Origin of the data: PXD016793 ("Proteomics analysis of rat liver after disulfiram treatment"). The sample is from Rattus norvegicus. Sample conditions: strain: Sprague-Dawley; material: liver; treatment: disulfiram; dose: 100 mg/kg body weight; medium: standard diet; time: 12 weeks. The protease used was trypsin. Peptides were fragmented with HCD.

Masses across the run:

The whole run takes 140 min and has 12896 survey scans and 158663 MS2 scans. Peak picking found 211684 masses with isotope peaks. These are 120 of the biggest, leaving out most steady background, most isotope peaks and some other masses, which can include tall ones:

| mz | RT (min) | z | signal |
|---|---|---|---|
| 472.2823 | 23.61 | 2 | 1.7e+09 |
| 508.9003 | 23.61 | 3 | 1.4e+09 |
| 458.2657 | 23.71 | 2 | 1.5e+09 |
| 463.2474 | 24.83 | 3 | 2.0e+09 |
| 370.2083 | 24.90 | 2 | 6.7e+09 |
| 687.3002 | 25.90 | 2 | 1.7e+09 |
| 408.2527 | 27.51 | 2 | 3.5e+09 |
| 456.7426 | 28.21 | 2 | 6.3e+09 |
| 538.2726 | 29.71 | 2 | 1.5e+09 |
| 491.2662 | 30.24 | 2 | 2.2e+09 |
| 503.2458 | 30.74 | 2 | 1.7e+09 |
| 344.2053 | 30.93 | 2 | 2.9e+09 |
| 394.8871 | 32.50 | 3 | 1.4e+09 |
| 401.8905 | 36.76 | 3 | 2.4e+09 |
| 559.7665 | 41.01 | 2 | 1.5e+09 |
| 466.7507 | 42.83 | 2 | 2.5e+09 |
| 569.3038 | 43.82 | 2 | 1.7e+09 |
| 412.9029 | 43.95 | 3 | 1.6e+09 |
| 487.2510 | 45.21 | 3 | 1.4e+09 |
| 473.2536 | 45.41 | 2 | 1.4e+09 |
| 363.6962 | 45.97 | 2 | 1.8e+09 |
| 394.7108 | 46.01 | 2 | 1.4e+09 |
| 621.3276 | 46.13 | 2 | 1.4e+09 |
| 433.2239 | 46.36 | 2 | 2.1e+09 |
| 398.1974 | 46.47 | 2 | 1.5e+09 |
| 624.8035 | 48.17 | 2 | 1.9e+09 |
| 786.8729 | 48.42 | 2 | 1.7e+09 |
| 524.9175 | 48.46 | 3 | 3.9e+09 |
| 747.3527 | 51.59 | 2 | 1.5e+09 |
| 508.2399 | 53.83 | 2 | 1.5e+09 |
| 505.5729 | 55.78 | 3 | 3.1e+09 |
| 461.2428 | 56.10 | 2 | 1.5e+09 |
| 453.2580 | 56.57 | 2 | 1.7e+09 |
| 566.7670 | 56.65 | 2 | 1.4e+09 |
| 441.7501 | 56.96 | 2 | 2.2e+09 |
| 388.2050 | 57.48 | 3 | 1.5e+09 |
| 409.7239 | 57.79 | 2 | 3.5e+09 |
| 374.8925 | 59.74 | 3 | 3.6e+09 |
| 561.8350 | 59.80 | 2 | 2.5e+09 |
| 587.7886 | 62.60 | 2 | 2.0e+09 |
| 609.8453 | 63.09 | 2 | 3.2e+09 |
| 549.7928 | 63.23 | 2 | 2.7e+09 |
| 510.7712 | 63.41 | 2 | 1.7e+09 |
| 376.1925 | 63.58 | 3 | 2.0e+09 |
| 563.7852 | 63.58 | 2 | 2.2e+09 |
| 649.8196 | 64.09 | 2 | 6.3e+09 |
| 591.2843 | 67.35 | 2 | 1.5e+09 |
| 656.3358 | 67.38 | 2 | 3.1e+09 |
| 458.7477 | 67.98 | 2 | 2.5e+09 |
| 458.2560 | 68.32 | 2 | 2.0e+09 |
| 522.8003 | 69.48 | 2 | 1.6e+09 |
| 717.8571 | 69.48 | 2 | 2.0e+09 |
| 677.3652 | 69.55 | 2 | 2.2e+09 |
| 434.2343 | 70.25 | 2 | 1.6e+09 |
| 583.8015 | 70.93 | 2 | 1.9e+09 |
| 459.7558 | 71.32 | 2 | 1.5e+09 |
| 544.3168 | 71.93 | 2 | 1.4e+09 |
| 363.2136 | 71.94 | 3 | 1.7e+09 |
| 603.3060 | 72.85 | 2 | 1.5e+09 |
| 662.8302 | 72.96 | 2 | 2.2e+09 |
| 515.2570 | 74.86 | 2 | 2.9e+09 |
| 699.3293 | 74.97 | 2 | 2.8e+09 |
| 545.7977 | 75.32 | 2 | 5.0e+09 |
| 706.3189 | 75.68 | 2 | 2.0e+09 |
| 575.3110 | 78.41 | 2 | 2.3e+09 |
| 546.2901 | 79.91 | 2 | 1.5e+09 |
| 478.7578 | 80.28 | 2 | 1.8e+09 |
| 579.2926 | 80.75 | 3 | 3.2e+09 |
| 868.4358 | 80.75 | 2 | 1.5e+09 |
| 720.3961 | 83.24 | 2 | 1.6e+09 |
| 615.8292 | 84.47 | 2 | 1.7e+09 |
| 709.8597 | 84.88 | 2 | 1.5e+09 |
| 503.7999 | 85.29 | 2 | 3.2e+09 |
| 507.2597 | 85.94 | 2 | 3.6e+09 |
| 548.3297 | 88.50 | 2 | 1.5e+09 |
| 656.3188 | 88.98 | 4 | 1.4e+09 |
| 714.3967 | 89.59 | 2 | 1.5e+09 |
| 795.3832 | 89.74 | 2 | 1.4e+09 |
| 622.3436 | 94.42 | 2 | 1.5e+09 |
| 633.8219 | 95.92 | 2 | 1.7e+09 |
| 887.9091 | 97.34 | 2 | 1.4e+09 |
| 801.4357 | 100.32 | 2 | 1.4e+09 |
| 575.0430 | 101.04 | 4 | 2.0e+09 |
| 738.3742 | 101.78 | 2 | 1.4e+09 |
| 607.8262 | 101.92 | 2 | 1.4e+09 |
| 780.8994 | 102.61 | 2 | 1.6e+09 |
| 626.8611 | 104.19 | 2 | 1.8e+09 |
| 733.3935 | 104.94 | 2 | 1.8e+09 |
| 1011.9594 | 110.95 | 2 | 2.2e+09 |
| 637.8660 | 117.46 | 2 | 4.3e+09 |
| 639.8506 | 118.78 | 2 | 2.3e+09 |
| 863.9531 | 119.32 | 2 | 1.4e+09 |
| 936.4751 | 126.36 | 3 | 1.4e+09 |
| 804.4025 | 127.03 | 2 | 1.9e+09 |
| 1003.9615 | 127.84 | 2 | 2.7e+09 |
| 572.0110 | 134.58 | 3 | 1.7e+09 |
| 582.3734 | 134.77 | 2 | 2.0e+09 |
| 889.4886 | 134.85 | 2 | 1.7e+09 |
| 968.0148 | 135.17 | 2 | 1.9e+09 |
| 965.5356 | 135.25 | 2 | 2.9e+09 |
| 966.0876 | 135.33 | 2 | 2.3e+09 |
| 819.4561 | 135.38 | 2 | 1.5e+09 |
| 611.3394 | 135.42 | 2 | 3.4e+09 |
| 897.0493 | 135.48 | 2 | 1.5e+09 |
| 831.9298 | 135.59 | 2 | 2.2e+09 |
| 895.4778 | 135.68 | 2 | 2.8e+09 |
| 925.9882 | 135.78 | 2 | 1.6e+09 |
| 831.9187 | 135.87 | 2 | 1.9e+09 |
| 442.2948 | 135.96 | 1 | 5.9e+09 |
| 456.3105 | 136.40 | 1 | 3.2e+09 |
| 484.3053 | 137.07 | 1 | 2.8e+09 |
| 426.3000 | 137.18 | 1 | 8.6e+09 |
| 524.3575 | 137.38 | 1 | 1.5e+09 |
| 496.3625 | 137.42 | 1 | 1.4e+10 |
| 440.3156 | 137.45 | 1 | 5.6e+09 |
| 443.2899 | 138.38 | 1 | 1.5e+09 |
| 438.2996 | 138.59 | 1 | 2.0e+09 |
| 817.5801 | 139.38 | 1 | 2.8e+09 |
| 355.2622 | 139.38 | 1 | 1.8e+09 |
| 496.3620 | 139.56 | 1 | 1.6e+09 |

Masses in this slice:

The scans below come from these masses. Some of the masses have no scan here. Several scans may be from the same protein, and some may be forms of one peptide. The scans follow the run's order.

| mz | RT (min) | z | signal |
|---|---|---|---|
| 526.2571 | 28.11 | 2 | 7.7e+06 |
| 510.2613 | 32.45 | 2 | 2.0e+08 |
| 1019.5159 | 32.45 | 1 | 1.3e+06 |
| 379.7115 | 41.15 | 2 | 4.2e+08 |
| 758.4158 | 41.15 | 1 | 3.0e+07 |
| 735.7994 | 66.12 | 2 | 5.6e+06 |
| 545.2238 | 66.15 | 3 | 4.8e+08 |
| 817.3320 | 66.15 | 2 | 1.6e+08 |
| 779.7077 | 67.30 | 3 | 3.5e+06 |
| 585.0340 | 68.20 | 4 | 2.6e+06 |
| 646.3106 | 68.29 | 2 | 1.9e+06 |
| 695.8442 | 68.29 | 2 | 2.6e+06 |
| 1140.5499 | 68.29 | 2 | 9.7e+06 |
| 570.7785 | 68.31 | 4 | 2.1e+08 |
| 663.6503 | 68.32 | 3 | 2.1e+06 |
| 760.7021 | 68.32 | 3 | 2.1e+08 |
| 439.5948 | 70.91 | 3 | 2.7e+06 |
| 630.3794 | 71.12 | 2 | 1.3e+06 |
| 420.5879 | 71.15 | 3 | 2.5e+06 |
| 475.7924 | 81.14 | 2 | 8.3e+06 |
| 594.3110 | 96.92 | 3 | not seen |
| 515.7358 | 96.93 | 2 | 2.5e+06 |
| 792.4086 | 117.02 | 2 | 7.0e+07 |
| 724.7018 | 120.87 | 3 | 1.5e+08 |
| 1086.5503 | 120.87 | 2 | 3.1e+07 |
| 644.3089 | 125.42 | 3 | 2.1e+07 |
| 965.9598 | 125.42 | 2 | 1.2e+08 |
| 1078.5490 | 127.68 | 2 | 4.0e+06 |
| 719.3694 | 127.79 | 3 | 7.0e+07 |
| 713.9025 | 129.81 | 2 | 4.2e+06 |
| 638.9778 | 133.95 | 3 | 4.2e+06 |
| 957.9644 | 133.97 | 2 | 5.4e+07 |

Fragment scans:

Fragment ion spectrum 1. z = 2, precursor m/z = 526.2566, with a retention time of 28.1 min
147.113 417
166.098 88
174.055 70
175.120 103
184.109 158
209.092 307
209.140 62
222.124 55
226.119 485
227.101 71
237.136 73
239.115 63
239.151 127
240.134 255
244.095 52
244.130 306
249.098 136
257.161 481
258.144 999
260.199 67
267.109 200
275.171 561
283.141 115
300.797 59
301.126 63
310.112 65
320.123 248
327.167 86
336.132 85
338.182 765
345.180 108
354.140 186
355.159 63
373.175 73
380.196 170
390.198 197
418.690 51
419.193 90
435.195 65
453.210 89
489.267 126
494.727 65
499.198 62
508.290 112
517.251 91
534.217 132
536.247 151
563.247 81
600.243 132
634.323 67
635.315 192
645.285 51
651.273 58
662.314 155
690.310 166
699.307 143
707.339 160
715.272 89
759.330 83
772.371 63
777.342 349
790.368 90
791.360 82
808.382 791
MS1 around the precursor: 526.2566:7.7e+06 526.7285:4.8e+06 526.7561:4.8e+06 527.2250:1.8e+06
Best candidate: DKTW[Dioxidation]VDQK
Match probability: 0.90
Peak labels: 147.11 is y_1; 226.12 is b_2-H2O; 227.10 is b_2-NH3; 244.10 is int. DQ; 244.13 is b_2; 257.16 is y_2-H2O; 258.14 is y_2-NH3; 275.17 is y_2; 320.12 is int. TW[Dioxidation]; 327.17 is b_3-H2O; 345.18 is b_3; 373.18 is y_3-NH3; 390.20 is y_3; 419.19 is int. TW[Dioxidation]V; 453.21 is b_7++; 489.27 is y_4; 517.25 is parent-H2O++; 534.22 is int. TW[Dioxidation]VD; 563.25 is b_4; 634.32 is a_5; 645.29 is b_5-NH3; 662.31 is b_5; 690.31 is y_5-NH3; 707.34 is y_5; 759.33 is b_6-H2O; 777.34 is b_6; 790.37 is y_6-H2O; 791.36 is y_6-NH3; 808.38 is y_6

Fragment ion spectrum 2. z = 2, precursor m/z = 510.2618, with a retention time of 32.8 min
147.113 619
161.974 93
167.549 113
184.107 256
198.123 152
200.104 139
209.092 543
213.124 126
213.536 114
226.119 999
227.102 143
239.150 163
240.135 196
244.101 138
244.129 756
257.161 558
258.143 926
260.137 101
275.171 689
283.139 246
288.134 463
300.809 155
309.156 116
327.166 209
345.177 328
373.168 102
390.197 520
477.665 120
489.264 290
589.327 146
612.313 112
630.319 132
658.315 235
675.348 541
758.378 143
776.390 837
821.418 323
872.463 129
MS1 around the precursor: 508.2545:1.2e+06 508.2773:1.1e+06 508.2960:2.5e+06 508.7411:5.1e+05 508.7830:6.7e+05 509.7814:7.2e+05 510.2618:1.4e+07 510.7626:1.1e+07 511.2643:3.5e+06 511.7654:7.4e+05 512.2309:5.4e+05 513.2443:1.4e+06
Compared with scan 1, the neutral mass is about 31.99 Da lighter. The peaks in common include scan 1's b_2, b_3, y_1, y_2, y_3 and y_4. Shifted by that mass: scan 1's b_5 to 630.32, y_5 to 675.35, y_6 to 776.39.
Best candidate: DKTWVDQK
Match probability: 0.99
Peak labels: 147.11 is y_1; 226.12 is b_2-H2O; 227.10 is b_2-NH3; 244.13 is b_2; 257.16 is y_2-H2O; 258.14 is y_2-NH3; 260.14 is int. TW-CO; 275.17 is y_2; 288.13 is int. TW; 327.17 is b_3-H2O; 345.18 is b_3; 373.17 is y_3-NH3; 390.20 is y_3; 489.26 is y_4; 612.31 is b_5-H2O; 630.32 is b_5; 658.32 is y_5-NH3; 675.35 is y_5; 758.38 is y_6-H2O; 776.39 is y_6

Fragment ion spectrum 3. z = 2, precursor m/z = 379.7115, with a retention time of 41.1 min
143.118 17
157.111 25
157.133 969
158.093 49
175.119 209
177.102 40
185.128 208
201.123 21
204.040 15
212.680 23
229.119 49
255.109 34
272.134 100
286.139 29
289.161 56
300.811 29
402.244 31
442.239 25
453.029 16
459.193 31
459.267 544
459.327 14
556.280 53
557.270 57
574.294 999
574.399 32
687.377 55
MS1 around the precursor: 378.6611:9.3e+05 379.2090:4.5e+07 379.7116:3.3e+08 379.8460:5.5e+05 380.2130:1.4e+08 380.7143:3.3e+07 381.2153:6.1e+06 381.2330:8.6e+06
Best candidate: ALDGLNR
Match probability: 0.99
Peak labels: 157.13 is a_2; 158.09 is y_1-NH3; 175.12 is y_1; 185.13 is b_2; 201.12 is int. LD-CO; 229.12 is int. LD; 272.13 is y_2-NH3; 286.14 is int. LDG; 289.16 is y_2; 402.24 is y_3; 442.24 is y_4-NH3; 459.27 is y_4; 556.28 is y_5-H2O; 557.27 is y_5-NH3; 574.29 is y_5; 687.38 is y_6

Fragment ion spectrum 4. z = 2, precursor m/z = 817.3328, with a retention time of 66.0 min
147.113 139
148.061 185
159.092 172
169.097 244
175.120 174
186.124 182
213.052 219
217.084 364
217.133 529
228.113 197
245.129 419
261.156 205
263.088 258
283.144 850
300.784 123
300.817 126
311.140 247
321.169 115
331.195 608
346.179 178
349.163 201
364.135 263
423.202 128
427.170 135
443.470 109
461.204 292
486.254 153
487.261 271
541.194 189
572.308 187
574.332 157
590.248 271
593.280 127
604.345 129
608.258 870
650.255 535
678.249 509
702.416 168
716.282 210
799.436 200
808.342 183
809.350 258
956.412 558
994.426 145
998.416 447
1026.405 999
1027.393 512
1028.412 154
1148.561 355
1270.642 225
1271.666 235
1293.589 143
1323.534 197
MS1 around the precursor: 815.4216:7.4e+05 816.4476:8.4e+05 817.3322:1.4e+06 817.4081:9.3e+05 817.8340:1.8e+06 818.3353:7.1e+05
Best candidate: YFDDHPNHPFTDE
Match probability: 0.99
Peak labels: 148.06 is y_1; 263.09 is y_2; 283.14 is a_2; 311.14 is b_2; 346.18 is int. PFT; 349.16 is int. HPN; 364.14 is y_3; 461.20 is int. PFTD; 541.19 is b_4; 590.25 is y_5-H2O; 593.28 is int. PNHPF; 608.26 is y_5; 650.26 is a_5; 678.25 is b_5; 956.41 is y_8; 998.42 is a_8; 1026.41 is b_8; 1323.53 is y_11

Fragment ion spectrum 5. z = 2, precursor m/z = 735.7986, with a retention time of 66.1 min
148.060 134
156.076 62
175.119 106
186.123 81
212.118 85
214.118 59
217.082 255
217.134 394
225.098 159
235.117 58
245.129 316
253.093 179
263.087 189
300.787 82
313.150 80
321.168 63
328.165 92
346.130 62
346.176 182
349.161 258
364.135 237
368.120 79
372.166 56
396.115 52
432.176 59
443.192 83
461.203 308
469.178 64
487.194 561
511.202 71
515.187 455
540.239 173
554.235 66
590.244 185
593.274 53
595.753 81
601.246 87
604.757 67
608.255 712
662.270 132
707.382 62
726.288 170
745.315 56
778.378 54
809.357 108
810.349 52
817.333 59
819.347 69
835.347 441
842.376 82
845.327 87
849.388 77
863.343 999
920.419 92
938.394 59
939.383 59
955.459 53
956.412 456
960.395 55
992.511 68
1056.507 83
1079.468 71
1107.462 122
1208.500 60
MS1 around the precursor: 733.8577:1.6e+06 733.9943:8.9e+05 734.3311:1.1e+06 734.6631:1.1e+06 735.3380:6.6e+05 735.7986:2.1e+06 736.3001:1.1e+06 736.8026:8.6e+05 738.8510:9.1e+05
Against scan 4, this peptide measures about 163.07 Da lighter. The two peak together, so the shorter may have broken off the longer in the ion source. The peaks in common include that scan's y_1, y_2, y_3, y_5 and y_8. Shifted by that mass: that scan's b_5 to 515.19 (b_4 here), b_8 to 863.34 (b_7 here).
Best candidate: FDDHPNHPFTDE
Match probability: 0.99
Peak labels: 148.06 is y_1; 217.08 is int. TD; 217.13 is int. PF-CO; 225.10 is int. DH-CO; 235.12 is int. HP; 245.13 is int. PF; 253.09 is int. DH; 263.09 is y_2; 328.17 is int. PFT-H2O; 346.18 is int. PFT; 349.16 is int. HPN; 364.14 is y_3; 368.12 is int. DDH; 432.18 is b_7++; 461.20 is int. PFTD; 487.19 is a_4; 511.20 is y_4; 515.19 is b_4; 554.24 is b_9++; 590.24 is y_5-H2O; 595.75 is b_10-H2O++; 604.76 is b_10++; 608.26 is y_5; 662.27 is b_11++; 726.29 is b_6; 745.32 is y_6; 835.35 is a_7; 845.33 is b_7-H2O; 863.34 is b_7; 938.39 is y_8-H2O; 939.38 is y_8-NH3; 956.41 is y_8; 960.40 is b_8; 1079.47 is a_9; 1107.46 is b_9; 1208.50 is b_10

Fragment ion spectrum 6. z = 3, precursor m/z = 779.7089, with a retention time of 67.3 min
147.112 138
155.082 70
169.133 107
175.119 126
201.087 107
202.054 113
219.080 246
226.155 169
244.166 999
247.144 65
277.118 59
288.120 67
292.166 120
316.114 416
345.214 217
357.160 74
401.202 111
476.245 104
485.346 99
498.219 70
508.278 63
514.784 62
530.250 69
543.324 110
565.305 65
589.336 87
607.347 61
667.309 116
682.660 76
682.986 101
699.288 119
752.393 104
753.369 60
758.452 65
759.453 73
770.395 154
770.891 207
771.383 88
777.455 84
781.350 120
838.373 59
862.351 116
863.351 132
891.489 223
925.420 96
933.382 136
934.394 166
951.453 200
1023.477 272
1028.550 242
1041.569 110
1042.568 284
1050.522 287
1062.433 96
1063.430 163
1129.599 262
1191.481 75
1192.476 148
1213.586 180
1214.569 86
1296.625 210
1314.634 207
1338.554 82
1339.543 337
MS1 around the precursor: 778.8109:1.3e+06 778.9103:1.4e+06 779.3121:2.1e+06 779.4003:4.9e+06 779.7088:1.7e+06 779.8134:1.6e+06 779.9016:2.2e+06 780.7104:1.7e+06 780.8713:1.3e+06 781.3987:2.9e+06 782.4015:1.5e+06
Best candidate: YKPVC[Carbamidomethyl]NQVEC[Carbamidomethyl]H[Carbamidomethyl]LYLNQSK
Match probability: 0.35
Peak labels: 147.11 is y_1; 292.17 is b_2; 476.25 is y_4; 682.66 is y_16+++; 752.39 is y_6; 925.42 is y_14++; 1023.48 is y_16++

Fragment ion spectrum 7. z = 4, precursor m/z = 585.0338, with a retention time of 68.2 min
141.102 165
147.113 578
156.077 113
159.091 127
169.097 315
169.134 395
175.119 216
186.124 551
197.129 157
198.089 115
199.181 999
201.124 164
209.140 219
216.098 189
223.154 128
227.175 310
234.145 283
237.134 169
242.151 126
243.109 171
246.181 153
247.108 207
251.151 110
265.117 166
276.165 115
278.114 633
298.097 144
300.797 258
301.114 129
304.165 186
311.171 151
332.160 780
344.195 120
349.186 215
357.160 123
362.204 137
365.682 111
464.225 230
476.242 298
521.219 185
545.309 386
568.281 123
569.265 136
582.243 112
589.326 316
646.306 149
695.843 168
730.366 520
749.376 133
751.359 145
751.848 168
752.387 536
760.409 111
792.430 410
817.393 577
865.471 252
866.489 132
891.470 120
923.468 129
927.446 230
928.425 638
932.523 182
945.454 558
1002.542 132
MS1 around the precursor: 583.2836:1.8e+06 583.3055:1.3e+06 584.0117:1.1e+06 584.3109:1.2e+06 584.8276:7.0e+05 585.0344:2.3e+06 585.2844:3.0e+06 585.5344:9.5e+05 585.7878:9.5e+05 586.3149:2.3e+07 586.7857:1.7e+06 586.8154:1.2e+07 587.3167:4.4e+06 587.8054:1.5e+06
Best candidate: [Carbamidomethyl]-YKPVC[Carbamidomethyl]NQVEC[Carbamidomethyl]HLYLNQSK
Match probability: 0.50
Lower-ranked matches: YK[Carbamidomethyl]PVC[Carbamidomethyl]NQVEC[Carbamidomethyl]HLYLNQSK [0.25]
The site of the modification is ambiguous.
Peak labels, assuming the first: 147.11 is y_1; 234.15 is y_2; 332.16 is b_2-NH3; 344.20 is y_3-H2O; 349.19 is b_2; 357.16 is int. PVC[Carbamidomethyl]; 362.20 is y_3; 464.23 is y_11+++; 476.24 is y_4; 545.31 is b_4; 589.33 is y_5; 646.31 is y_10++; 695.84 is y_11++; 751.36 is y_12-NH3++; 752.39 is y_6; 865.47 is y_7; 1002.54 is y_8

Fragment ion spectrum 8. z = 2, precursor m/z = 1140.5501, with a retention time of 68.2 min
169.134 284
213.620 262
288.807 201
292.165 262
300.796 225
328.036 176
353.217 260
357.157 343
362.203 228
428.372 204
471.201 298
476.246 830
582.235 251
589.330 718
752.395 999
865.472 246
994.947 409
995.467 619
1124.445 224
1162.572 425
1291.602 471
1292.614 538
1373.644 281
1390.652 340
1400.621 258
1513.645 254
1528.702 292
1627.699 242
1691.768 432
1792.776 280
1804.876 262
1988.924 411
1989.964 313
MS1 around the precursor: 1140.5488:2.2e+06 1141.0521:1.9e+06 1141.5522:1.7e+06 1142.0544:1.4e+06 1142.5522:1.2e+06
Best candidate: YKPVC[Carbamidomethyl]NQVEC[Carbamidomethyl]HLYLNQSK
Match probability: 0.99
Peak labels: 292.17 is b_2; 357.16 is int. PVC[Carbamidomethyl]; 362.20 is y_3; 471.20 is int. PVC[Carbamidomethyl]N; 476.25 is y_4; 589.33 is y_5; 752.40 is y_6; 865.47 is y_7; 1162.57 is y_9; 1291.60 is y_10; 1292.61 is y_10 iso1; 1373.64 is y_11-NH3; 1528.70 is b_12; 1691.77 is b_13; 1804.88 is b_14; 1988.92 is y_16

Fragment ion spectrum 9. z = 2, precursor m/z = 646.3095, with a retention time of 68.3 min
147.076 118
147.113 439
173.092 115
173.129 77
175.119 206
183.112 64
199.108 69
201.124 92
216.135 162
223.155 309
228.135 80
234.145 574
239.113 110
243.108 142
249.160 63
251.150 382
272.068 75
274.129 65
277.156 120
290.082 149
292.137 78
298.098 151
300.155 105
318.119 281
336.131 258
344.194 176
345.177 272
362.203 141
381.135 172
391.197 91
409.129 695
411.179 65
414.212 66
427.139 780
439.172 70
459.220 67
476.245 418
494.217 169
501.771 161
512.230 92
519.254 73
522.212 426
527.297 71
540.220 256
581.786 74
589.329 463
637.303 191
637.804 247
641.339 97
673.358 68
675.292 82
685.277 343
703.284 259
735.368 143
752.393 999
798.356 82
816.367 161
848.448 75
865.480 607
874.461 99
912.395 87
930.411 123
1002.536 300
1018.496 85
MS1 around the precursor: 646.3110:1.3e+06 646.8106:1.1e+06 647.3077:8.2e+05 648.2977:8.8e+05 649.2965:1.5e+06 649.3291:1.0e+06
Against scan 8, the neutral mass is about 988.48 Da lighter. The two peak together, so the shorter may have broken off the longer in the ion source. The peaks in common include that scan's y_3, y_4, y_5, y_6 and y_7. Moved by the same mass: scan 8's b_12 to 540.22 (b_4 here), b_13 to 703.28 (b_5 here).
Best candidate: EC[Carbamidomethyl]HLYLNQSK
Match probability: 0.99
Peak labels: 147.11 is y_1; 216.14 is y_2-H2O; 223.16 is int. HL-CO; 228.14 is int. LN; 234.15 is y_2; 243.11 is int. NQ; 249.16 is int. LY-CO; 251.15 is int. HL; 272.07 is b_2-H2O; 277.16 is int. LY; 290.08 is b_2; 298.10 is int. C[Carbamidomethyl]H; 344.19 is y_3-H2O; 345.18 is y_3-NH3; 362.20 is y_3; 391.20 is int. YLN; 409.13 is b_3-H2O; 411.18 is int. C[Carbamidomethyl]HL; 414.21 is int. HLY; 427.14 is b_3; 459.22 is y_4-NH3; 476.25 is y_4; 501.77 is y_8++; 512.23 is a_4; 519.25 is int. YLNQ; 522.21 is b_4-H2O; 527.30 is int. HLYL; 540.22 is b_4; 581.79 is y_9++; 589.33 is y_5; 637.30 is parent-H2O++; 637.80 is parent-H2O++ iso1; 675.29 is a_5; 685.28 is b_5-H2O; 703.28 is b_5; 735.37 is y_6-NH3; 752.39 is y_6; 798.36 is b_6-H2O; 816.37 is b_6; 848.45 is y_7-NH3; 865.48 is y_7; 912.40 is b_7-H2O; 930.41 is b_7; 1002.54 is y_8

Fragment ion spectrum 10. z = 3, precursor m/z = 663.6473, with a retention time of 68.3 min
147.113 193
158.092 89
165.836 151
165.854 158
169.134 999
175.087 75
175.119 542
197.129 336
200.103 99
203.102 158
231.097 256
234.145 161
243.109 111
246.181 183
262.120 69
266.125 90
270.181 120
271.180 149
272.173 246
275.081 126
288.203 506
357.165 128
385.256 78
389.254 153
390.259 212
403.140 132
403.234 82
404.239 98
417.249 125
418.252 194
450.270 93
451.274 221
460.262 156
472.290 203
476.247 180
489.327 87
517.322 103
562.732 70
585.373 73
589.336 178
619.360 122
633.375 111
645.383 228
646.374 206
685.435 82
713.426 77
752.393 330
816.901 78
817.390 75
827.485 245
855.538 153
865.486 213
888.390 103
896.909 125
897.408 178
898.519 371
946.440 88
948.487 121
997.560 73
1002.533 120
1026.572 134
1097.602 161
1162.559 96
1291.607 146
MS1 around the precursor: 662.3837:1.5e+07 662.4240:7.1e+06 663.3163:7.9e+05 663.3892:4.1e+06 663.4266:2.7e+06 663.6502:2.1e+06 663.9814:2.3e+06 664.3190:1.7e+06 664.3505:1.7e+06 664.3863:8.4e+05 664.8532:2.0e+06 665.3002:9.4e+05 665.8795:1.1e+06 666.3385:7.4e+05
Compared with scan 8, this peptide measures about 291.17 Da lighter. Recurring here: scan 8's y_4, y_5, y_6, y_7, y_9 and y_10.
Best candidate: PVC[Carbamidomethyl]NQVEC[Carbamidomethyl]HLYLNQSK
Match probability: 0.99
Peak labels: 147.11 is y_1; 169.13 is a_2; 197.13 is b_2; 234.15 is y_2; 357.17 is b_3; 403.14 is int. C[Carbamidomethyl]NQ; 476.25 is y_4; 562.73 is b_9++; 589.34 is y_5; 752.39 is y_6; 816.90 is y_13++; 865.49 is y_7; 888.39 is y_14-NH3++; 896.91 is y_14++; 897.41 is y_14++ iso1; 946.44 is y_15++; 1002.53 is y_8; 1162.56 is y_9; 1291.61 is y_10

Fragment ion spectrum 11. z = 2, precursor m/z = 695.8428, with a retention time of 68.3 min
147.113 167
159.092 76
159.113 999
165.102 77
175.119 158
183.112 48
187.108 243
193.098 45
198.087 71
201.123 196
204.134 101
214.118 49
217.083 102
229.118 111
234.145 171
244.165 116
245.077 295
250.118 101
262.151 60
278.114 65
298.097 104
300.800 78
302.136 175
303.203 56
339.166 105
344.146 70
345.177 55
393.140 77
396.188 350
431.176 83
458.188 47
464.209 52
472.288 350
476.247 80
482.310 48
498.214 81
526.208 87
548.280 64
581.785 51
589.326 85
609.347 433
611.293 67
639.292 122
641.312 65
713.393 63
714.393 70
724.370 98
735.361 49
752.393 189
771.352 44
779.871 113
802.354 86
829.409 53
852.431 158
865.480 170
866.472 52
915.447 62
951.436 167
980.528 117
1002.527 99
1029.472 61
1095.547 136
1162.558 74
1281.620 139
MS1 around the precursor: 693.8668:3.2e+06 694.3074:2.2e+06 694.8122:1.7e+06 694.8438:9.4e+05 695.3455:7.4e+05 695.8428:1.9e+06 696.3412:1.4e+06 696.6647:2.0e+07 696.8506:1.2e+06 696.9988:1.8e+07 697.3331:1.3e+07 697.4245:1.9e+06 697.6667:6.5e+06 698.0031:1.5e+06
Against scan 9, this peptide measures about 99.07 Da heavier. The two peak together, so the shorter may have broken off the longer in the ion source. The peaks in common include that scan's y_1, y_2, y_4, y_5, y_6, y_7, y_8 and y_9++. Shifted by that mass: that scan's b_3 to 526.21 (b_4 here), b_4 to 639.29 (b_5 here), b_5 to 802.35 (b_6 here), b_6 to 915.45 (b_7 here), b_7 to 1029.47 (b_8 here).
Best candidate: VEC[Carbamidomethyl]HLYLNQSK
Match probability: 0.99
Peak labels: 147.11 is y_1; 201.12 is a_2; 229.12 is b_2; 234.15 is y_2; 345.18 is y_3-NH3; 476.25 is y_4; 498.21 is a_4; 526.21 is b_4; 581.79 is y_9++; 589.33 is y_5; 611.29 is a_5; 639.29 is b_5; 735.36 is y_6-NH3; 752.39 is y_6; 802.35 is b_6; 865.48 is y_7; 915.45 is b_7; 1002.53 is y_8; 1029.47 is b_8; 1162.56 is y_9

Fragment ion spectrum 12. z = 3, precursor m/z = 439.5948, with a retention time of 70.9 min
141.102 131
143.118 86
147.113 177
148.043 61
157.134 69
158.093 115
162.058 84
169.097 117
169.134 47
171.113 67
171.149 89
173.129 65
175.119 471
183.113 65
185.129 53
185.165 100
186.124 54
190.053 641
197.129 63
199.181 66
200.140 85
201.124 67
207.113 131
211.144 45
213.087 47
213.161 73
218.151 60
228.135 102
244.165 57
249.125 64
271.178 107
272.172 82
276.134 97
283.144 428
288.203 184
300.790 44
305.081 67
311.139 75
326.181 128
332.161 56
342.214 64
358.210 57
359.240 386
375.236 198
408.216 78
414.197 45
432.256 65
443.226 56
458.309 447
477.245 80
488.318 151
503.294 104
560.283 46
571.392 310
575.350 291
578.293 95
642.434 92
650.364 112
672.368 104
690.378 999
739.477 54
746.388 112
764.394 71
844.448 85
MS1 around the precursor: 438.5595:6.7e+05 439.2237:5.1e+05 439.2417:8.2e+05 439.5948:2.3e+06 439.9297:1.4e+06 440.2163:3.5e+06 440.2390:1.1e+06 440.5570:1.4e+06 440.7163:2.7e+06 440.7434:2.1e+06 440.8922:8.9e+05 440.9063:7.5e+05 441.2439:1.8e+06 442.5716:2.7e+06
Best candidate: YK[Carbamidomethyl]QTPALVALR
Match probability: 0.35
Lower-ranked matches: [Carbamidomethyl]-YKQTPALVALR [0.35]
The site of the modification is ambiguous.
Peak labels, assuming the first: 158.09 is y_1-NH3; 175.12 is y_1; 271.18 is y_2-NH3; 288.20 is y_2; 332.16 is b_2-NH3; 342.21 is y_3-NH3; 359.24 is y_3; 458.31 is y_4; 477.25 is b_3; 560.28 is b_4-H2O; 571.39 is y_5; 578.29 is b_4; 642.43 is y_6; 739.48 is y_7; 746.39 is b_6

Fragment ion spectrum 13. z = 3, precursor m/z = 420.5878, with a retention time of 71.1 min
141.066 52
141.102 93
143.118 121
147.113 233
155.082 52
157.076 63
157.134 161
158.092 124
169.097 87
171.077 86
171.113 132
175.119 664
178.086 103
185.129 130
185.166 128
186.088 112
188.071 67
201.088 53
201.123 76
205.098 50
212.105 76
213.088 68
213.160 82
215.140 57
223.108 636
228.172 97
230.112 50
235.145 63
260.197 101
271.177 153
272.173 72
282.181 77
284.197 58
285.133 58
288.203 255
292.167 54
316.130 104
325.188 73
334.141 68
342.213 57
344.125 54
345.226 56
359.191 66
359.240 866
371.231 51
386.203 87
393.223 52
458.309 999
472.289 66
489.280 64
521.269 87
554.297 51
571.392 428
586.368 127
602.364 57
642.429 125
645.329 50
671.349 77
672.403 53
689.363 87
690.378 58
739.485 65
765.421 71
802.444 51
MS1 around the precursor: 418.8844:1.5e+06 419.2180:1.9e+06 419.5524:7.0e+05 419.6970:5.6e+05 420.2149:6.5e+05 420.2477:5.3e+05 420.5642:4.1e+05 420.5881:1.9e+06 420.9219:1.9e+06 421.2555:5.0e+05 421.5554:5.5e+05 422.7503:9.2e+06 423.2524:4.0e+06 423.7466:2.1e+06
Best candidate: YKQTPALVALR
Match probability: 0.99
Peak labels: 141.10 is int. PA-CO; 143.12 is int. VA-CO; 157.13 is int. AL-CO; 158.09 is y_1-NH3; 169.10 is int. PA; 171.11 is int. VA; 175.12 is y_1; 185.13 is int. AL; 185.17 is int. LV-CO; 212.11 is int. QT-H2O; 213.16 is int. LV; 230.11 is int. QT; 271.18 is y_2-NH3; 282.18 is int. PAL; 284.20 is int. ALV; 288.20 is y_2; 292.17 is b_2; 342.21 is y_3-NH3; 359.24 is y_3; 458.31 is y_4; 521.27 is b_4; 571.39 is y_5; 642.43 is y_6; 671.35 is b_6-H2O; 689.36 is b_6; 739.49 is y_7; 802.44 is b_7

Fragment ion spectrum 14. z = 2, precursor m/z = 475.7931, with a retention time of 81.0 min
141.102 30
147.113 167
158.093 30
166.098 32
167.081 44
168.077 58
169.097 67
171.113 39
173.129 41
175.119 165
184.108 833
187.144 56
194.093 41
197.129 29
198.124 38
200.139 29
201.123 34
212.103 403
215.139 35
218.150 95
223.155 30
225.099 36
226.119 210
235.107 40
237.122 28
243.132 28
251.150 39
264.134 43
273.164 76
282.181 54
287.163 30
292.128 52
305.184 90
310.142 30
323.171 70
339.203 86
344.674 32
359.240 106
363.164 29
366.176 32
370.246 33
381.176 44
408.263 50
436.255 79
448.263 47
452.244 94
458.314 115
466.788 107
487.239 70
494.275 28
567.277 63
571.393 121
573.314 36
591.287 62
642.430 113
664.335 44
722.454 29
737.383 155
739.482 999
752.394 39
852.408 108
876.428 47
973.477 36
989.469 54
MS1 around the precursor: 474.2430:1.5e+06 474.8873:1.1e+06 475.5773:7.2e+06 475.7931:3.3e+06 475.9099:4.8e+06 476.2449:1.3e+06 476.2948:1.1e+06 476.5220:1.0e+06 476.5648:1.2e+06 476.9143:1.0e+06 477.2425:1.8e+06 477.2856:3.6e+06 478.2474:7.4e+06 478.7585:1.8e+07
Relative to scan 13, this peptide measures about 309.17 Da lighter. The peaks in common include that scan's y_1, y_3, y_4, y_5, y_6 and y_7. Moved by the same mass: that scan's b_4 to 212.10 (b_2 here).
Best candidate: QT[Dehydrated]PALVALR
Match probability: 0.90
Peak labels: 141.10 is int. PA-CO; 158.09 is y_1-NH3; 169.10 is int. PA; 171.11 is int. VA; 175.12 is y_1; 184.11 is a_2; 194.09 is b_2-H2O; 212.10 is b_2; 282.18 is int. PAL; 292.13 is b_3-NH3; 359.24 is y_3; 363.16 is b_4-NH3; 370.25 is y_7++; 458.31 is y_4; 466.79 is parent-H2O++; 571.39 is y_5; 642.43 is y_6; 722.45 is y_7-NH3; 739.48 is y_7

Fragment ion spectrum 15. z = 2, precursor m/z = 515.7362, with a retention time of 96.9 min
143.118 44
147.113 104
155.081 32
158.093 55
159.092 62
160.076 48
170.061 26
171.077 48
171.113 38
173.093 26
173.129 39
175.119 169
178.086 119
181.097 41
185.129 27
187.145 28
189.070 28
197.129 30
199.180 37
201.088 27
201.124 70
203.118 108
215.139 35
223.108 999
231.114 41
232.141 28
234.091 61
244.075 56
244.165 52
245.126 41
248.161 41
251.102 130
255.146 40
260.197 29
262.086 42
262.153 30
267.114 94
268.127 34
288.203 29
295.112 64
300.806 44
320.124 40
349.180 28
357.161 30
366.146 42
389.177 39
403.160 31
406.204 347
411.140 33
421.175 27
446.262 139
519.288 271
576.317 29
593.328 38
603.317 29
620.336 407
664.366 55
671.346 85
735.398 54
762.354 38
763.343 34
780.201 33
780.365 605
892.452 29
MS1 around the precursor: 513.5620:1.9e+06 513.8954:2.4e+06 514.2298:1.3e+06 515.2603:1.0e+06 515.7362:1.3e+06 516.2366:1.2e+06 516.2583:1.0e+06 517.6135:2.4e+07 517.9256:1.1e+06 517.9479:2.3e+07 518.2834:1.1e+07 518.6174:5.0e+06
Best candidate: SYC[Carbamidomethyl]TLGSSR
Match probability: 0.99
Peak labels: 143.12 is int. LG-CO; 158.09 is y_1-NH3; 171.11 is int. LG; 175.12 is y_1; 187.15 is int. TL-CO; 197.13 is int. TL-H2O; 215.14 is int. TL; 223.11 is a_2; 234.09 is int. C[Carbamidomethyl]T-CO; 244.08 is int. C[Carbamidomethyl]T-H2O; 245.13 is y_2-NH3; 251.10 is b_2; 262.09 is int. C[Carbamidomethyl]T; 262.15 is y_2; 349.18 is y_3; 389.18 is y_4-NH3; 406.20 is y_4; 519.29 is y_5; 620.34 is y_6; 762.35 is y_7-H2O; 763.34 is y_7-NH3; 780.37 is y_7

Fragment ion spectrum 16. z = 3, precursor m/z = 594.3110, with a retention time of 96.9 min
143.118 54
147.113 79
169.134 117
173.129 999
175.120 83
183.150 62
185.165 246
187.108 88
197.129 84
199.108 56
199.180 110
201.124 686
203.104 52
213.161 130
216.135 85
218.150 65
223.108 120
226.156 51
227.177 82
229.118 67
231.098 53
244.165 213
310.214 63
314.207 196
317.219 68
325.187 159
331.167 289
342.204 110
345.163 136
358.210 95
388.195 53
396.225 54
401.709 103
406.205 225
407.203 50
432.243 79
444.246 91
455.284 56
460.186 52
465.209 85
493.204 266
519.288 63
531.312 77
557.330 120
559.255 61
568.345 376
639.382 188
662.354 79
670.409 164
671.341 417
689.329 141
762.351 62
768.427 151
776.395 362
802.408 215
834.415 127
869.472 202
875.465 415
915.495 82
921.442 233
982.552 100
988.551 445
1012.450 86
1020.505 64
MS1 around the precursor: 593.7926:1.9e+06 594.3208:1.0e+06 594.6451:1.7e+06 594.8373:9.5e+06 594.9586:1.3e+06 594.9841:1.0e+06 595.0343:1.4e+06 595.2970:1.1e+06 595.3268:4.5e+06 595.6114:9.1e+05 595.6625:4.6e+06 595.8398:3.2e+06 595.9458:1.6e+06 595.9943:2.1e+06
Best candidate: no confident match

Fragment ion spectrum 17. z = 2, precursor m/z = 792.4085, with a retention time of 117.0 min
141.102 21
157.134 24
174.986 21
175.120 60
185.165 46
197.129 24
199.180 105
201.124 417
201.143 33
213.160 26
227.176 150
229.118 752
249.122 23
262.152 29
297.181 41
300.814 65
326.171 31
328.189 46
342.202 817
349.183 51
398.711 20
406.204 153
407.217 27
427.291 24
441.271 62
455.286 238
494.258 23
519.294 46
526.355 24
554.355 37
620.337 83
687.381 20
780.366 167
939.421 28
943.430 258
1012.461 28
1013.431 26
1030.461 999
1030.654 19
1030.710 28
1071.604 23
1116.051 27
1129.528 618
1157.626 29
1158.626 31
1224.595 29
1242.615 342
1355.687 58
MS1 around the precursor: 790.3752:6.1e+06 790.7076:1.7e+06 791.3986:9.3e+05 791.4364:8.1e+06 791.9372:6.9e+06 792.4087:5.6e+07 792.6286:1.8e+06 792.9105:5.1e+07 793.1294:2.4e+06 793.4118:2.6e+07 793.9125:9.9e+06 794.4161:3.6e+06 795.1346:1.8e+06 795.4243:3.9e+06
Against scan 15, the neutral mass is about 553.34 Da heavier. Shared peaks include scan 15's y_1, y_2, y_3, y_4, y_5, y_6 and y_7.
Best candidate: DIILVSYC[Carbamidomethyl]TLGSSR
Match probability: 0.99
Peak labels: 175.12 is y_1; 185.17 is int. LV-CO; 199.18 is int. II-CO; 201.12 is a_2; 213.16 is int. LV; 227.18 is int. II; 229.12 is b_2; 262.15 is y_2; 342.20 is b_3; 349.18 is y_3; 406.20 is y_4; 427.29 is a_4; 455.29 is b_4; 519.29 is y_5; 554.36 is b_5; 620.34 is y_6; 780.37 is y_7; 943.43 is y_8; 1013.43 is y_9-NH3; 1030.46 is y_9; 1129.53 is y_10; 1224.60 is y_11-H2O; 1242.62 is y_11; 1355.69 is y_12

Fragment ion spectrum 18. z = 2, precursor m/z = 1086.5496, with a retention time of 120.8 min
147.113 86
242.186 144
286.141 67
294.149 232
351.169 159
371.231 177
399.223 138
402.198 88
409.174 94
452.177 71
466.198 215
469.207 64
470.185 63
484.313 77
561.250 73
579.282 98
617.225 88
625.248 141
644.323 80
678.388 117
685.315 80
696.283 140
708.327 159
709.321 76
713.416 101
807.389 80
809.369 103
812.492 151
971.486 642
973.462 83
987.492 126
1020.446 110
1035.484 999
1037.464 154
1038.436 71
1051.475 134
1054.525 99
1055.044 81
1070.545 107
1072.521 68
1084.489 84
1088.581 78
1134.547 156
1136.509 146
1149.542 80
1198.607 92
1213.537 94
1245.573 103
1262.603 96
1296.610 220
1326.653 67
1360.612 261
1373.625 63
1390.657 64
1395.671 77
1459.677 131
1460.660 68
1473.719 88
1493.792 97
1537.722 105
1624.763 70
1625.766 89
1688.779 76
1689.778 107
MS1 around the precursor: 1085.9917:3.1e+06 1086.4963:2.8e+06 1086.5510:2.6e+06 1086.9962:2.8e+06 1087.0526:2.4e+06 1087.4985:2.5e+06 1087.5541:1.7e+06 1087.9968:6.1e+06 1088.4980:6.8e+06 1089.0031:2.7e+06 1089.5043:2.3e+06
Best candidate: IKELTQVFEFQLASEDM[Oxidation]K
Match probability: 0.99
Peak labels: 147.11 is y_1; 242.19 is b_2; 294.15 is y_2; 371.23 is b_3; 409.17 is y_3; 484.31 is b_4; 561.25 is y_5-CH4SO; 625.25 is y_5; 696.28 is y_6; 713.42 is b_6; 809.37 is y_7; 812.49 is b_7; 1084.49 is y_9; 1088.58 is b_9; 1149.54 is y_10-CH4SO; 1213.54 is y_10; 1296.61 is y_11-CH4SO; 1360.61 is y_11; 1395.67 is y_12-CH4SO; 1459.68 is y_12; 1688.78 is y_14; 1689.78 is y_14 iso1

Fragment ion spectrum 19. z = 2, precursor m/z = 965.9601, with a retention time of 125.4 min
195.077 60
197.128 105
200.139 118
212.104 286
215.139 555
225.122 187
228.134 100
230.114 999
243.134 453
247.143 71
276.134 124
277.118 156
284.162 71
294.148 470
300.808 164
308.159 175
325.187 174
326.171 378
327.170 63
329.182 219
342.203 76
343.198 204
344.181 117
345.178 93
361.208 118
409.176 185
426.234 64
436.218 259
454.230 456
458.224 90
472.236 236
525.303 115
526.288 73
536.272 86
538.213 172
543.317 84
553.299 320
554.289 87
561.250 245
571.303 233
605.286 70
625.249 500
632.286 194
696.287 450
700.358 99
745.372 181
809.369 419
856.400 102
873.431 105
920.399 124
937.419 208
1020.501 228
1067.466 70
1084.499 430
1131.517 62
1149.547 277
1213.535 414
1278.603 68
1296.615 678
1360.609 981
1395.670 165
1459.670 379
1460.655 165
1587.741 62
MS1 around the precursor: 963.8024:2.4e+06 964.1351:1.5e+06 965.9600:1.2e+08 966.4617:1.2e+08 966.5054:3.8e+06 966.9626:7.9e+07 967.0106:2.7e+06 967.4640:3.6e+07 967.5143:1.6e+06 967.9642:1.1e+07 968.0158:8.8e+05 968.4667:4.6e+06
Against scan 18, this peptide measures about 241.18 Da lighter. Recurring here: that scan's y_3, y_5, y_6, y_7, y_9, y_10, y_11 and y_12. Moved by the same mass: scan 18's b_4 to 243.13 (b_2 here), b_6 to 472.24 (b_4 here), b_7 to 571.30 (b_5 here).
Best candidate: ELTQVFEFQLASEDM[Oxidation]K
Match probability: 0.99
Peak labels: 200.14 is int. QV-CO; 212.10 is int. TQ-H2O; 215.14 is a_2; 225.12 is b_2-H2O; 228.13 is int. QV; 230.11 is int. TQ; 243.13 is b_2; 247.14 is int. VF; 276.13 is int. FQ; 277.12 is y_2-NH3; 294.15 is y_2; 325.19 is int. LTQ-H2O; 326.17 is b_3-H2O; 329.18 is int. TQV; 343.20 is int. LTQ; 344.18 is b_3; 345.18 is y_3-CH4SO; 409.18 is y_3; 454.23 is b_4-H2O; 472.24 is b_4; 538.21 is y_4; 553.30 is b_5-H2O; 554.29 is b_5-NH3; 561.25 is y_5-CH4SO; 571.30 is b_5; 625.25 is y_5; 632.29 is y_6-CH4SO; 696.29 is y_6; 700.36 is b_6-H2O; 745.37 is y_7-CH4SO; 809.37 is y_7; 873.43 is y_8-CH4SO; 920.40 is y_8-NH3; 937.42 is y_8; 1020.50 is y_9-CH4SO; 1067.47 is y_9-NH3; 1084.50 is y_9; 1149.55 is y_10-CH4SO; 1213.54 is y_10; 1296.62 is y_11-CH4SO; 1360.61 is y_11; 1395.67 is y_12-CH4SO; 1459.67 is y_12; 1587.74 is y_13

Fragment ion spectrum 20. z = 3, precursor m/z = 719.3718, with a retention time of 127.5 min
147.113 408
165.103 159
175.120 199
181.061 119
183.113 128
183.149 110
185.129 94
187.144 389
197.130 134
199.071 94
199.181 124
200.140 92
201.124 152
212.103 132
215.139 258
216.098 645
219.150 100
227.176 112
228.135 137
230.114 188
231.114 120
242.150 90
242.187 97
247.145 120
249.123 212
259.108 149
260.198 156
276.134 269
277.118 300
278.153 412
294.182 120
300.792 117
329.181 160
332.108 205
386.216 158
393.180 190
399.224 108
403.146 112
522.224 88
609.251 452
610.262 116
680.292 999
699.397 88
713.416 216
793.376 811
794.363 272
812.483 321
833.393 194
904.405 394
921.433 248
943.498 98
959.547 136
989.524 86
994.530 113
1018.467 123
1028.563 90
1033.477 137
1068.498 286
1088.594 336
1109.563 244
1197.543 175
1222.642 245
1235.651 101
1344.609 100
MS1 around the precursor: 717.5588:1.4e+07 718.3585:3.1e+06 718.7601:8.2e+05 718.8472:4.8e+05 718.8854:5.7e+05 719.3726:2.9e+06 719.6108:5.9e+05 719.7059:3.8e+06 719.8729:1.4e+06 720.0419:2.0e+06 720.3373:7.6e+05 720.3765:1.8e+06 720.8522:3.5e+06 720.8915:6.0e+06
Compared with scan 18, this peptide measures about 15.99 Da lighter. Recurring here: that scan's b_2, b_6, b_7, b_9 and y_1. Shifted by that mass: that scan's y_2 to 278.15, y_3 to 393.18, y_5 to 609.25, y_6 to 680.29, y_7 to 793.38.
Best candidate: IKELTQVFEFQLASEDMK
Match probability: 0.99
Peak labels: 147.11 is y_1; 185.13 is int. LA; 187.14 is int. LT-CO; 197.13 is int. LT-H2O; 200.14 is int. QV-CO; 212.10 is int. TQ-H2O; 215.14 is int. LT; 219.15 is int. VF-CO; 228.14 is int. QV; 230.11 is int. TQ; 242.15 is int. QL; 242.19 is b_2; 247.15 is int. VF; 249.12 is int. FE-CO; 259.11 is int. FE-H2O; 276.13 is int. FQ; 277.12 is int. FE; 278.15 is y_2; 329.18 is int. TQV; 332.11 is int. SED; 393.18 is y_3; 403.15 is int. ASED; 522.22 is y_4; 609.25 is y_5; 680.29 is y_6; 713.42 is b_6; 793.38 is y_7; 812.48 is b_7; 904.41 is y_8-NH3; 921.43 is y_8; 959.55 is b_8; 1068.50 is y_9; 1088.59 is b_9; 1197.54 is y_10; 1235.65 is b_10; 1344.61 is y_11

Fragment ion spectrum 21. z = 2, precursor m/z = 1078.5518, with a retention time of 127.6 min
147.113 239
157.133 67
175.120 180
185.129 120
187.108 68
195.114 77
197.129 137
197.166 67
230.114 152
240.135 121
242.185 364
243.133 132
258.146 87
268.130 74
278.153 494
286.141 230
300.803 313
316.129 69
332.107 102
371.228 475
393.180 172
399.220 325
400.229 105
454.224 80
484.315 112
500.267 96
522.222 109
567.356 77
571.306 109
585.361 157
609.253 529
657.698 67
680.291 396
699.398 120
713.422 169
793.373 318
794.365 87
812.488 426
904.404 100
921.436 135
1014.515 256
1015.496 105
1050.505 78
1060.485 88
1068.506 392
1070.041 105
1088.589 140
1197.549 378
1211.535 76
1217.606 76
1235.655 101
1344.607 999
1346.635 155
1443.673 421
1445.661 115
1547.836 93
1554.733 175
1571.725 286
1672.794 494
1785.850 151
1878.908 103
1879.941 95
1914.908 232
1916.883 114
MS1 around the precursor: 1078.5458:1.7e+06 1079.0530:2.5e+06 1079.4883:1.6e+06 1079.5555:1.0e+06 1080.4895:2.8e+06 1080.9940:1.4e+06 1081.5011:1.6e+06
Same neutral mass as scan 20, in a different charge state and at about the same time. Shared peaks include scan 20's y_4, y_5, y_6, y_7, y_8, y_9, y_10 and y_11.
Best candidate: IKELTQVFEFQLASEDMK
Match probability: 0.99
Peak labels: 147.11 is y_1; 157.13 is int. LA-CO; 185.13 is int. LA; 230.11 is int. TQ; 240.14 is int. KE-H2O; 242.19 is b_2; 243.13 is int. EL; 258.15 is int. KE; 278.15 is y_2; 332.11 is int. SED; 371.23 is b_3; 393.18 is y_3; 484.32 is b_4; 522.22 is y_4; 567.36 is b_5-H2O; 585.36 is b_5; 609.25 is y_5; 680.29 is y_6; 713.42 is b_6; 793.37 is y_7; 812.49 is b_7; 904.40 is y_8-NH3; 921.44 is y_8; 1050.51 is y_9-H2O; 1068.51 is y_9; 1070.04 is parent-NH3++; 1088.59 is b_9; 1197.55 is y_10; 1235.66 is b_10; 1344.61 is y_11; 1443.67 is y_12; 1547.84 is b_13; 1554.73 is y_13-NH3; 1571.73 is y_13; 1672.79 is y_14; 1785.85 is y_15; 1914.91 is y_16

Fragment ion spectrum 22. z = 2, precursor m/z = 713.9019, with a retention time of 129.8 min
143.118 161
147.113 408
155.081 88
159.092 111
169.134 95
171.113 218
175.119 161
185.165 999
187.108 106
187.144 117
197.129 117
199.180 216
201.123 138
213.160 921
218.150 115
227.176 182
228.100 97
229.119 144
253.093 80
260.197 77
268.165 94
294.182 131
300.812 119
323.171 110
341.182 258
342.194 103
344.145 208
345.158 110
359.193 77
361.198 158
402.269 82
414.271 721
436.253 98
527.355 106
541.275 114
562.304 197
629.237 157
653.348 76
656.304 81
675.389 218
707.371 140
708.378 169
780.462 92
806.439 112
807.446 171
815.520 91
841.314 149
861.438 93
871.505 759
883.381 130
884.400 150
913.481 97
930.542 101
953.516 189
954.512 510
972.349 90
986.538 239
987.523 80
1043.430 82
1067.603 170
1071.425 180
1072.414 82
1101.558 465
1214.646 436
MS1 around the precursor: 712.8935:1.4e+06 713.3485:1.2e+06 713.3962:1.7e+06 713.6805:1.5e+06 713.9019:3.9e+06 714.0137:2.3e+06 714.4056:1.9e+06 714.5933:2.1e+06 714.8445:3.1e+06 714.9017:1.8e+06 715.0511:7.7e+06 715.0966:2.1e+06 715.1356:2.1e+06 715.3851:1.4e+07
Best candidate: VLLDDPVLC[Carbamidomethyl]AIAK
Match probability: 0.99
Peak labels: 147.11 is y_1; 169.13 is int. PV-CO; 185.17 is a_2; 197.13 is int. PV; 199.18 is int. LL-CO; 201.12 is y_2-NH3; 213.16 is b_2; 218.15 is y_2; 227.18 is int. LL; 229.12 is int. LD; 344.15 is int. LDD; 345.16 is int. LC[Carbamidomethyl]A; 402.27 is y_4; 436.25 is y_8++; 562.30 is y_5; 653.35 is b_6; 675.39 is y_6; 871.51 is y_8; 986.54 is y_9; 1101.56 is y_10; 1214.65 is y_11

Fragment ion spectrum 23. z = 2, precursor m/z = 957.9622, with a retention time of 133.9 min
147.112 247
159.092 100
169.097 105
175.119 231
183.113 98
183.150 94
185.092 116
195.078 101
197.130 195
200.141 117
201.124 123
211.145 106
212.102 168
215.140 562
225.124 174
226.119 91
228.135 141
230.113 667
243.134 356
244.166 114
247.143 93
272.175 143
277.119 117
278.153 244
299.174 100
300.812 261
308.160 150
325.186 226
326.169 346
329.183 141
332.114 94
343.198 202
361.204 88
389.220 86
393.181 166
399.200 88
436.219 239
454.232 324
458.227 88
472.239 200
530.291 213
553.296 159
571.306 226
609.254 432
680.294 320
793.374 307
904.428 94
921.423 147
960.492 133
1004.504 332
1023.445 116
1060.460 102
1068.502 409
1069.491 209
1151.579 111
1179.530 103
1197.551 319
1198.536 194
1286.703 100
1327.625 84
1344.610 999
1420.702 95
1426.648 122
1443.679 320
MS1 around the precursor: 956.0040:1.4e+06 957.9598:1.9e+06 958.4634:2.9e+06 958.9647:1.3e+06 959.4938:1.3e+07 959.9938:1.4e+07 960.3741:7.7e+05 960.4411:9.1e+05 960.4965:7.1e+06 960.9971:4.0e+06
Compared with scan 19, the neutral mass is about 16.00 Da lighter. The peaks in common include scan 19's b_2, b_4 and b_5. Moved by the same mass: scan 19's y_2 to 278.15, y_3 to 393.18, y_5 to 609.25, y_6 to 680.29, y_7 to 793.37.
Best candidate: ELTQVFEFQLASEDMK
Match probability: 0.99
Peak labels: 147.11 is y_1; 200.14 is int. QV-CO; 212.10 is int. TQ-H2O; 215.14 is a_2; 225.12 is b_2-H2O; 228.14 is int. QV; 230.11 is int. TQ; 243.13 is b_2; 247.14 is int. VF; 277.12 is int. FE; 278.15 is y_2; 325.19 is int. LTQ-H2O; 326.17 is b_3-H2O; 329.18 is int. TQV; 343.20 is int. LTQ; 389.22 is int. FQL; 393.18 is y_3; 454.23 is b_4-H2O; 472.24 is b_4; 553.30 is b_5-H2O; 571.31 is b_5; 609.25 is y_5; 680.29 is y_6; 793.37 is y_7; 921.42 is y_8; 1068.50 is y_9; 1179.53 is y_10-H2O; 1197.55 is y_10; 1344.61 is y_11; 1426.65 is y_12-NH3; 1443.68 is y_12

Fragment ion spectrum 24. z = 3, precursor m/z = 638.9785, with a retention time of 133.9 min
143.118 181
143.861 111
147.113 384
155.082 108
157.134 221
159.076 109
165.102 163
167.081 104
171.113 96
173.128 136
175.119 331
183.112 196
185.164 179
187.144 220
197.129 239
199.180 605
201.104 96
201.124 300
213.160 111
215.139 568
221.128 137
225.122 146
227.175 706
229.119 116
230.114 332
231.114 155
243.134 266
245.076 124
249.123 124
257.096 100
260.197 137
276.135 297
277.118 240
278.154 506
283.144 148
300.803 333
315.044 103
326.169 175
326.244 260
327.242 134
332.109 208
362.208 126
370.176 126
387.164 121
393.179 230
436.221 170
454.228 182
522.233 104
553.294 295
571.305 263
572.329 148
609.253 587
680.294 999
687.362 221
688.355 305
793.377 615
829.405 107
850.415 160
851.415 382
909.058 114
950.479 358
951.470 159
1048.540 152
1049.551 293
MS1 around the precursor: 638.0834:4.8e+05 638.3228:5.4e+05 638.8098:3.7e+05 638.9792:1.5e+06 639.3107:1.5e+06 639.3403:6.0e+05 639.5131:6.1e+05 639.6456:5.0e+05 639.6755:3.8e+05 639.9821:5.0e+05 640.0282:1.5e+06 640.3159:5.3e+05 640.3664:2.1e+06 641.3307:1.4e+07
The same neutral mass as scan 23, in a different charge state and at about the same time. Shared peaks include that scan's b_2, b_5, y_1, y_2, y_3, y_5, y_6 and y_7.
Best candidate: ELTQVFEFQLASEDMK
Match probability: 0.99
Peak labels: 147.11 is y_1; 215.14 is a_2; 225.12 is b_2-H2O; 243.13 is b_2; 278.15 is y_2; 326.17 is b_3-H2O; 332.11 is int. SED; 393.18 is y_3; 454.23 is b_4-H2O; 553.29 is b_5-H2O; 571.31 is b_5; 609.25 is y_5; 680.29 is y_6; 793.38 is y_7; 829.41 is b_7-H2O

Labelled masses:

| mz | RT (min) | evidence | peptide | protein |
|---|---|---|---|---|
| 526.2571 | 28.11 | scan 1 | DKTW[Dioxidation]VDQK | Akr1c9 |
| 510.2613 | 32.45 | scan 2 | DKTWVDQK | Akr1c9 |
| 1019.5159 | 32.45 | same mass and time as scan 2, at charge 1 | DKTWVDQK | Akr1c9 |
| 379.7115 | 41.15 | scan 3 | ALDGLNR | Akr1c9 |
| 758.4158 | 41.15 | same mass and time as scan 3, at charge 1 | ALDGLNR | Akr1c9 |
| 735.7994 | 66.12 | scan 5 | FDDHPNHPFTDE | Akr1c9 |
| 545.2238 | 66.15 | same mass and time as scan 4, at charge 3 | YFDDHPNHPFTDE | Akr1c9 |
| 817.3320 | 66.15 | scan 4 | YFDDHPNHPFTDE | Akr1c9 |
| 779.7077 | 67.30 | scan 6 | YKPVC[Carbamidomethyl]NQVEC[Carbamidomethyl]H[Carbamidomethyl]LYLNQSK (only a guess) | Akr1c9, if the peptide is right |
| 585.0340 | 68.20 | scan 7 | [Carbamidomethyl]-YKPVC[Carbamidomethyl]NQVEC[Carbamidomethyl]HLYLNQSK (uncertain) | Akr1c9, if the peptide is right |
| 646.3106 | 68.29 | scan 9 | EC[Carbamidomethyl]HLYLNQSK | Akr1c9 (or a close relative) |
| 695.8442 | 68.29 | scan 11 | VEC[Carbamidomethyl]HLYLNQSK | Akr1c9 (or a close relative) |
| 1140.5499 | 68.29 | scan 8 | YKPVC[Carbamidomethyl]NQVEC[Carbamidomethyl]HLYLNQSK | Akr1c9 |
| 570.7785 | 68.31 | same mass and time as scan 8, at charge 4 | YKPVC[Carbamidomethyl]NQVEC[Carbamidomethyl]HLYLNQSK | Akr1c9 |
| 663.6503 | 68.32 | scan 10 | PVC[Carbamidomethyl]NQVEC[Carbamidomethyl]HLYLNQSK | Akr1c9 (or a close relative) |
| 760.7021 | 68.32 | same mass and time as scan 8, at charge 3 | YKPVC[Carbamidomethyl]NQVEC[Carbamidomethyl]HLYLNQSK | Akr1c9 |
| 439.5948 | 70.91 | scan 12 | YK[Carbamidomethyl]QTPALVALR (only a guess) | Akr1c9, if the peptide is right |
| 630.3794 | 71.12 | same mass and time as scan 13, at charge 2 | YKQTPALVALR | Akr1c9 |
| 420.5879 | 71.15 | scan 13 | YKQTPALVALR | Akr1c9 |
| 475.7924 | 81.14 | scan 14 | QT[Dehydrated]PALVALR | Akr1c9 |
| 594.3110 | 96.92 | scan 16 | unassigned | - |
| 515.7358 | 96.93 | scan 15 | SYC[Carbamidomethyl]TLGSSR | Akr1c9 |
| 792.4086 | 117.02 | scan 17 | DIILVSYC[Carbamidomethyl]TLGSSR | Akr1c9 |
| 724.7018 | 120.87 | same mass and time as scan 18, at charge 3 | IKELTQVFEFQLASEDM[Oxidation]K | Akr1c9 |
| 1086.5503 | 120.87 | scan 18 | IKELTQVFEFQLASEDM[Oxidation]K | Akr1c9 |
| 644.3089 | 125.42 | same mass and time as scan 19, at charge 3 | ELTQVFEFQLASEDM[Oxidation]K | Akr1c9 |
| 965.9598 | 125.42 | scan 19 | ELTQVFEFQLASEDM[Oxidation]K | Akr1c9 |
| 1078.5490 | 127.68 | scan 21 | IKELTQVFEFQLASEDMK | Akr1c9 |
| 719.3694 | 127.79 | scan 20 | IKELTQVFEFQLASEDMK | Akr1c9 |
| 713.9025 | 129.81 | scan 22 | VLLDDPVLC[Carbamidomethyl]AIAK | Akr1c9 |
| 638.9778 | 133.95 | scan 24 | ELTQVFEFQLASEDMK | Akr1c9 |
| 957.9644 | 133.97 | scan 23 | ELTQVFEFQLASEDMK | Akr1c9 |

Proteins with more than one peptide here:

- Scans 1, 2, 3, 4, 5, 8, 9, 10, 11, 13, 14, 15, 17, 18, 19, 20, 21, 22, 23 and 24: 15 peptides of 3-alpha-hydroxysteroid dehydrogenase (Akr1c9, P23457). These scans cover residues 184-201, 210-231, 234-246, 248-258, 277-301 and 310-322 of its 322 residues. 3 of the peptides could also come from a close relative. Scans 6, 7 and 12 may belong here too.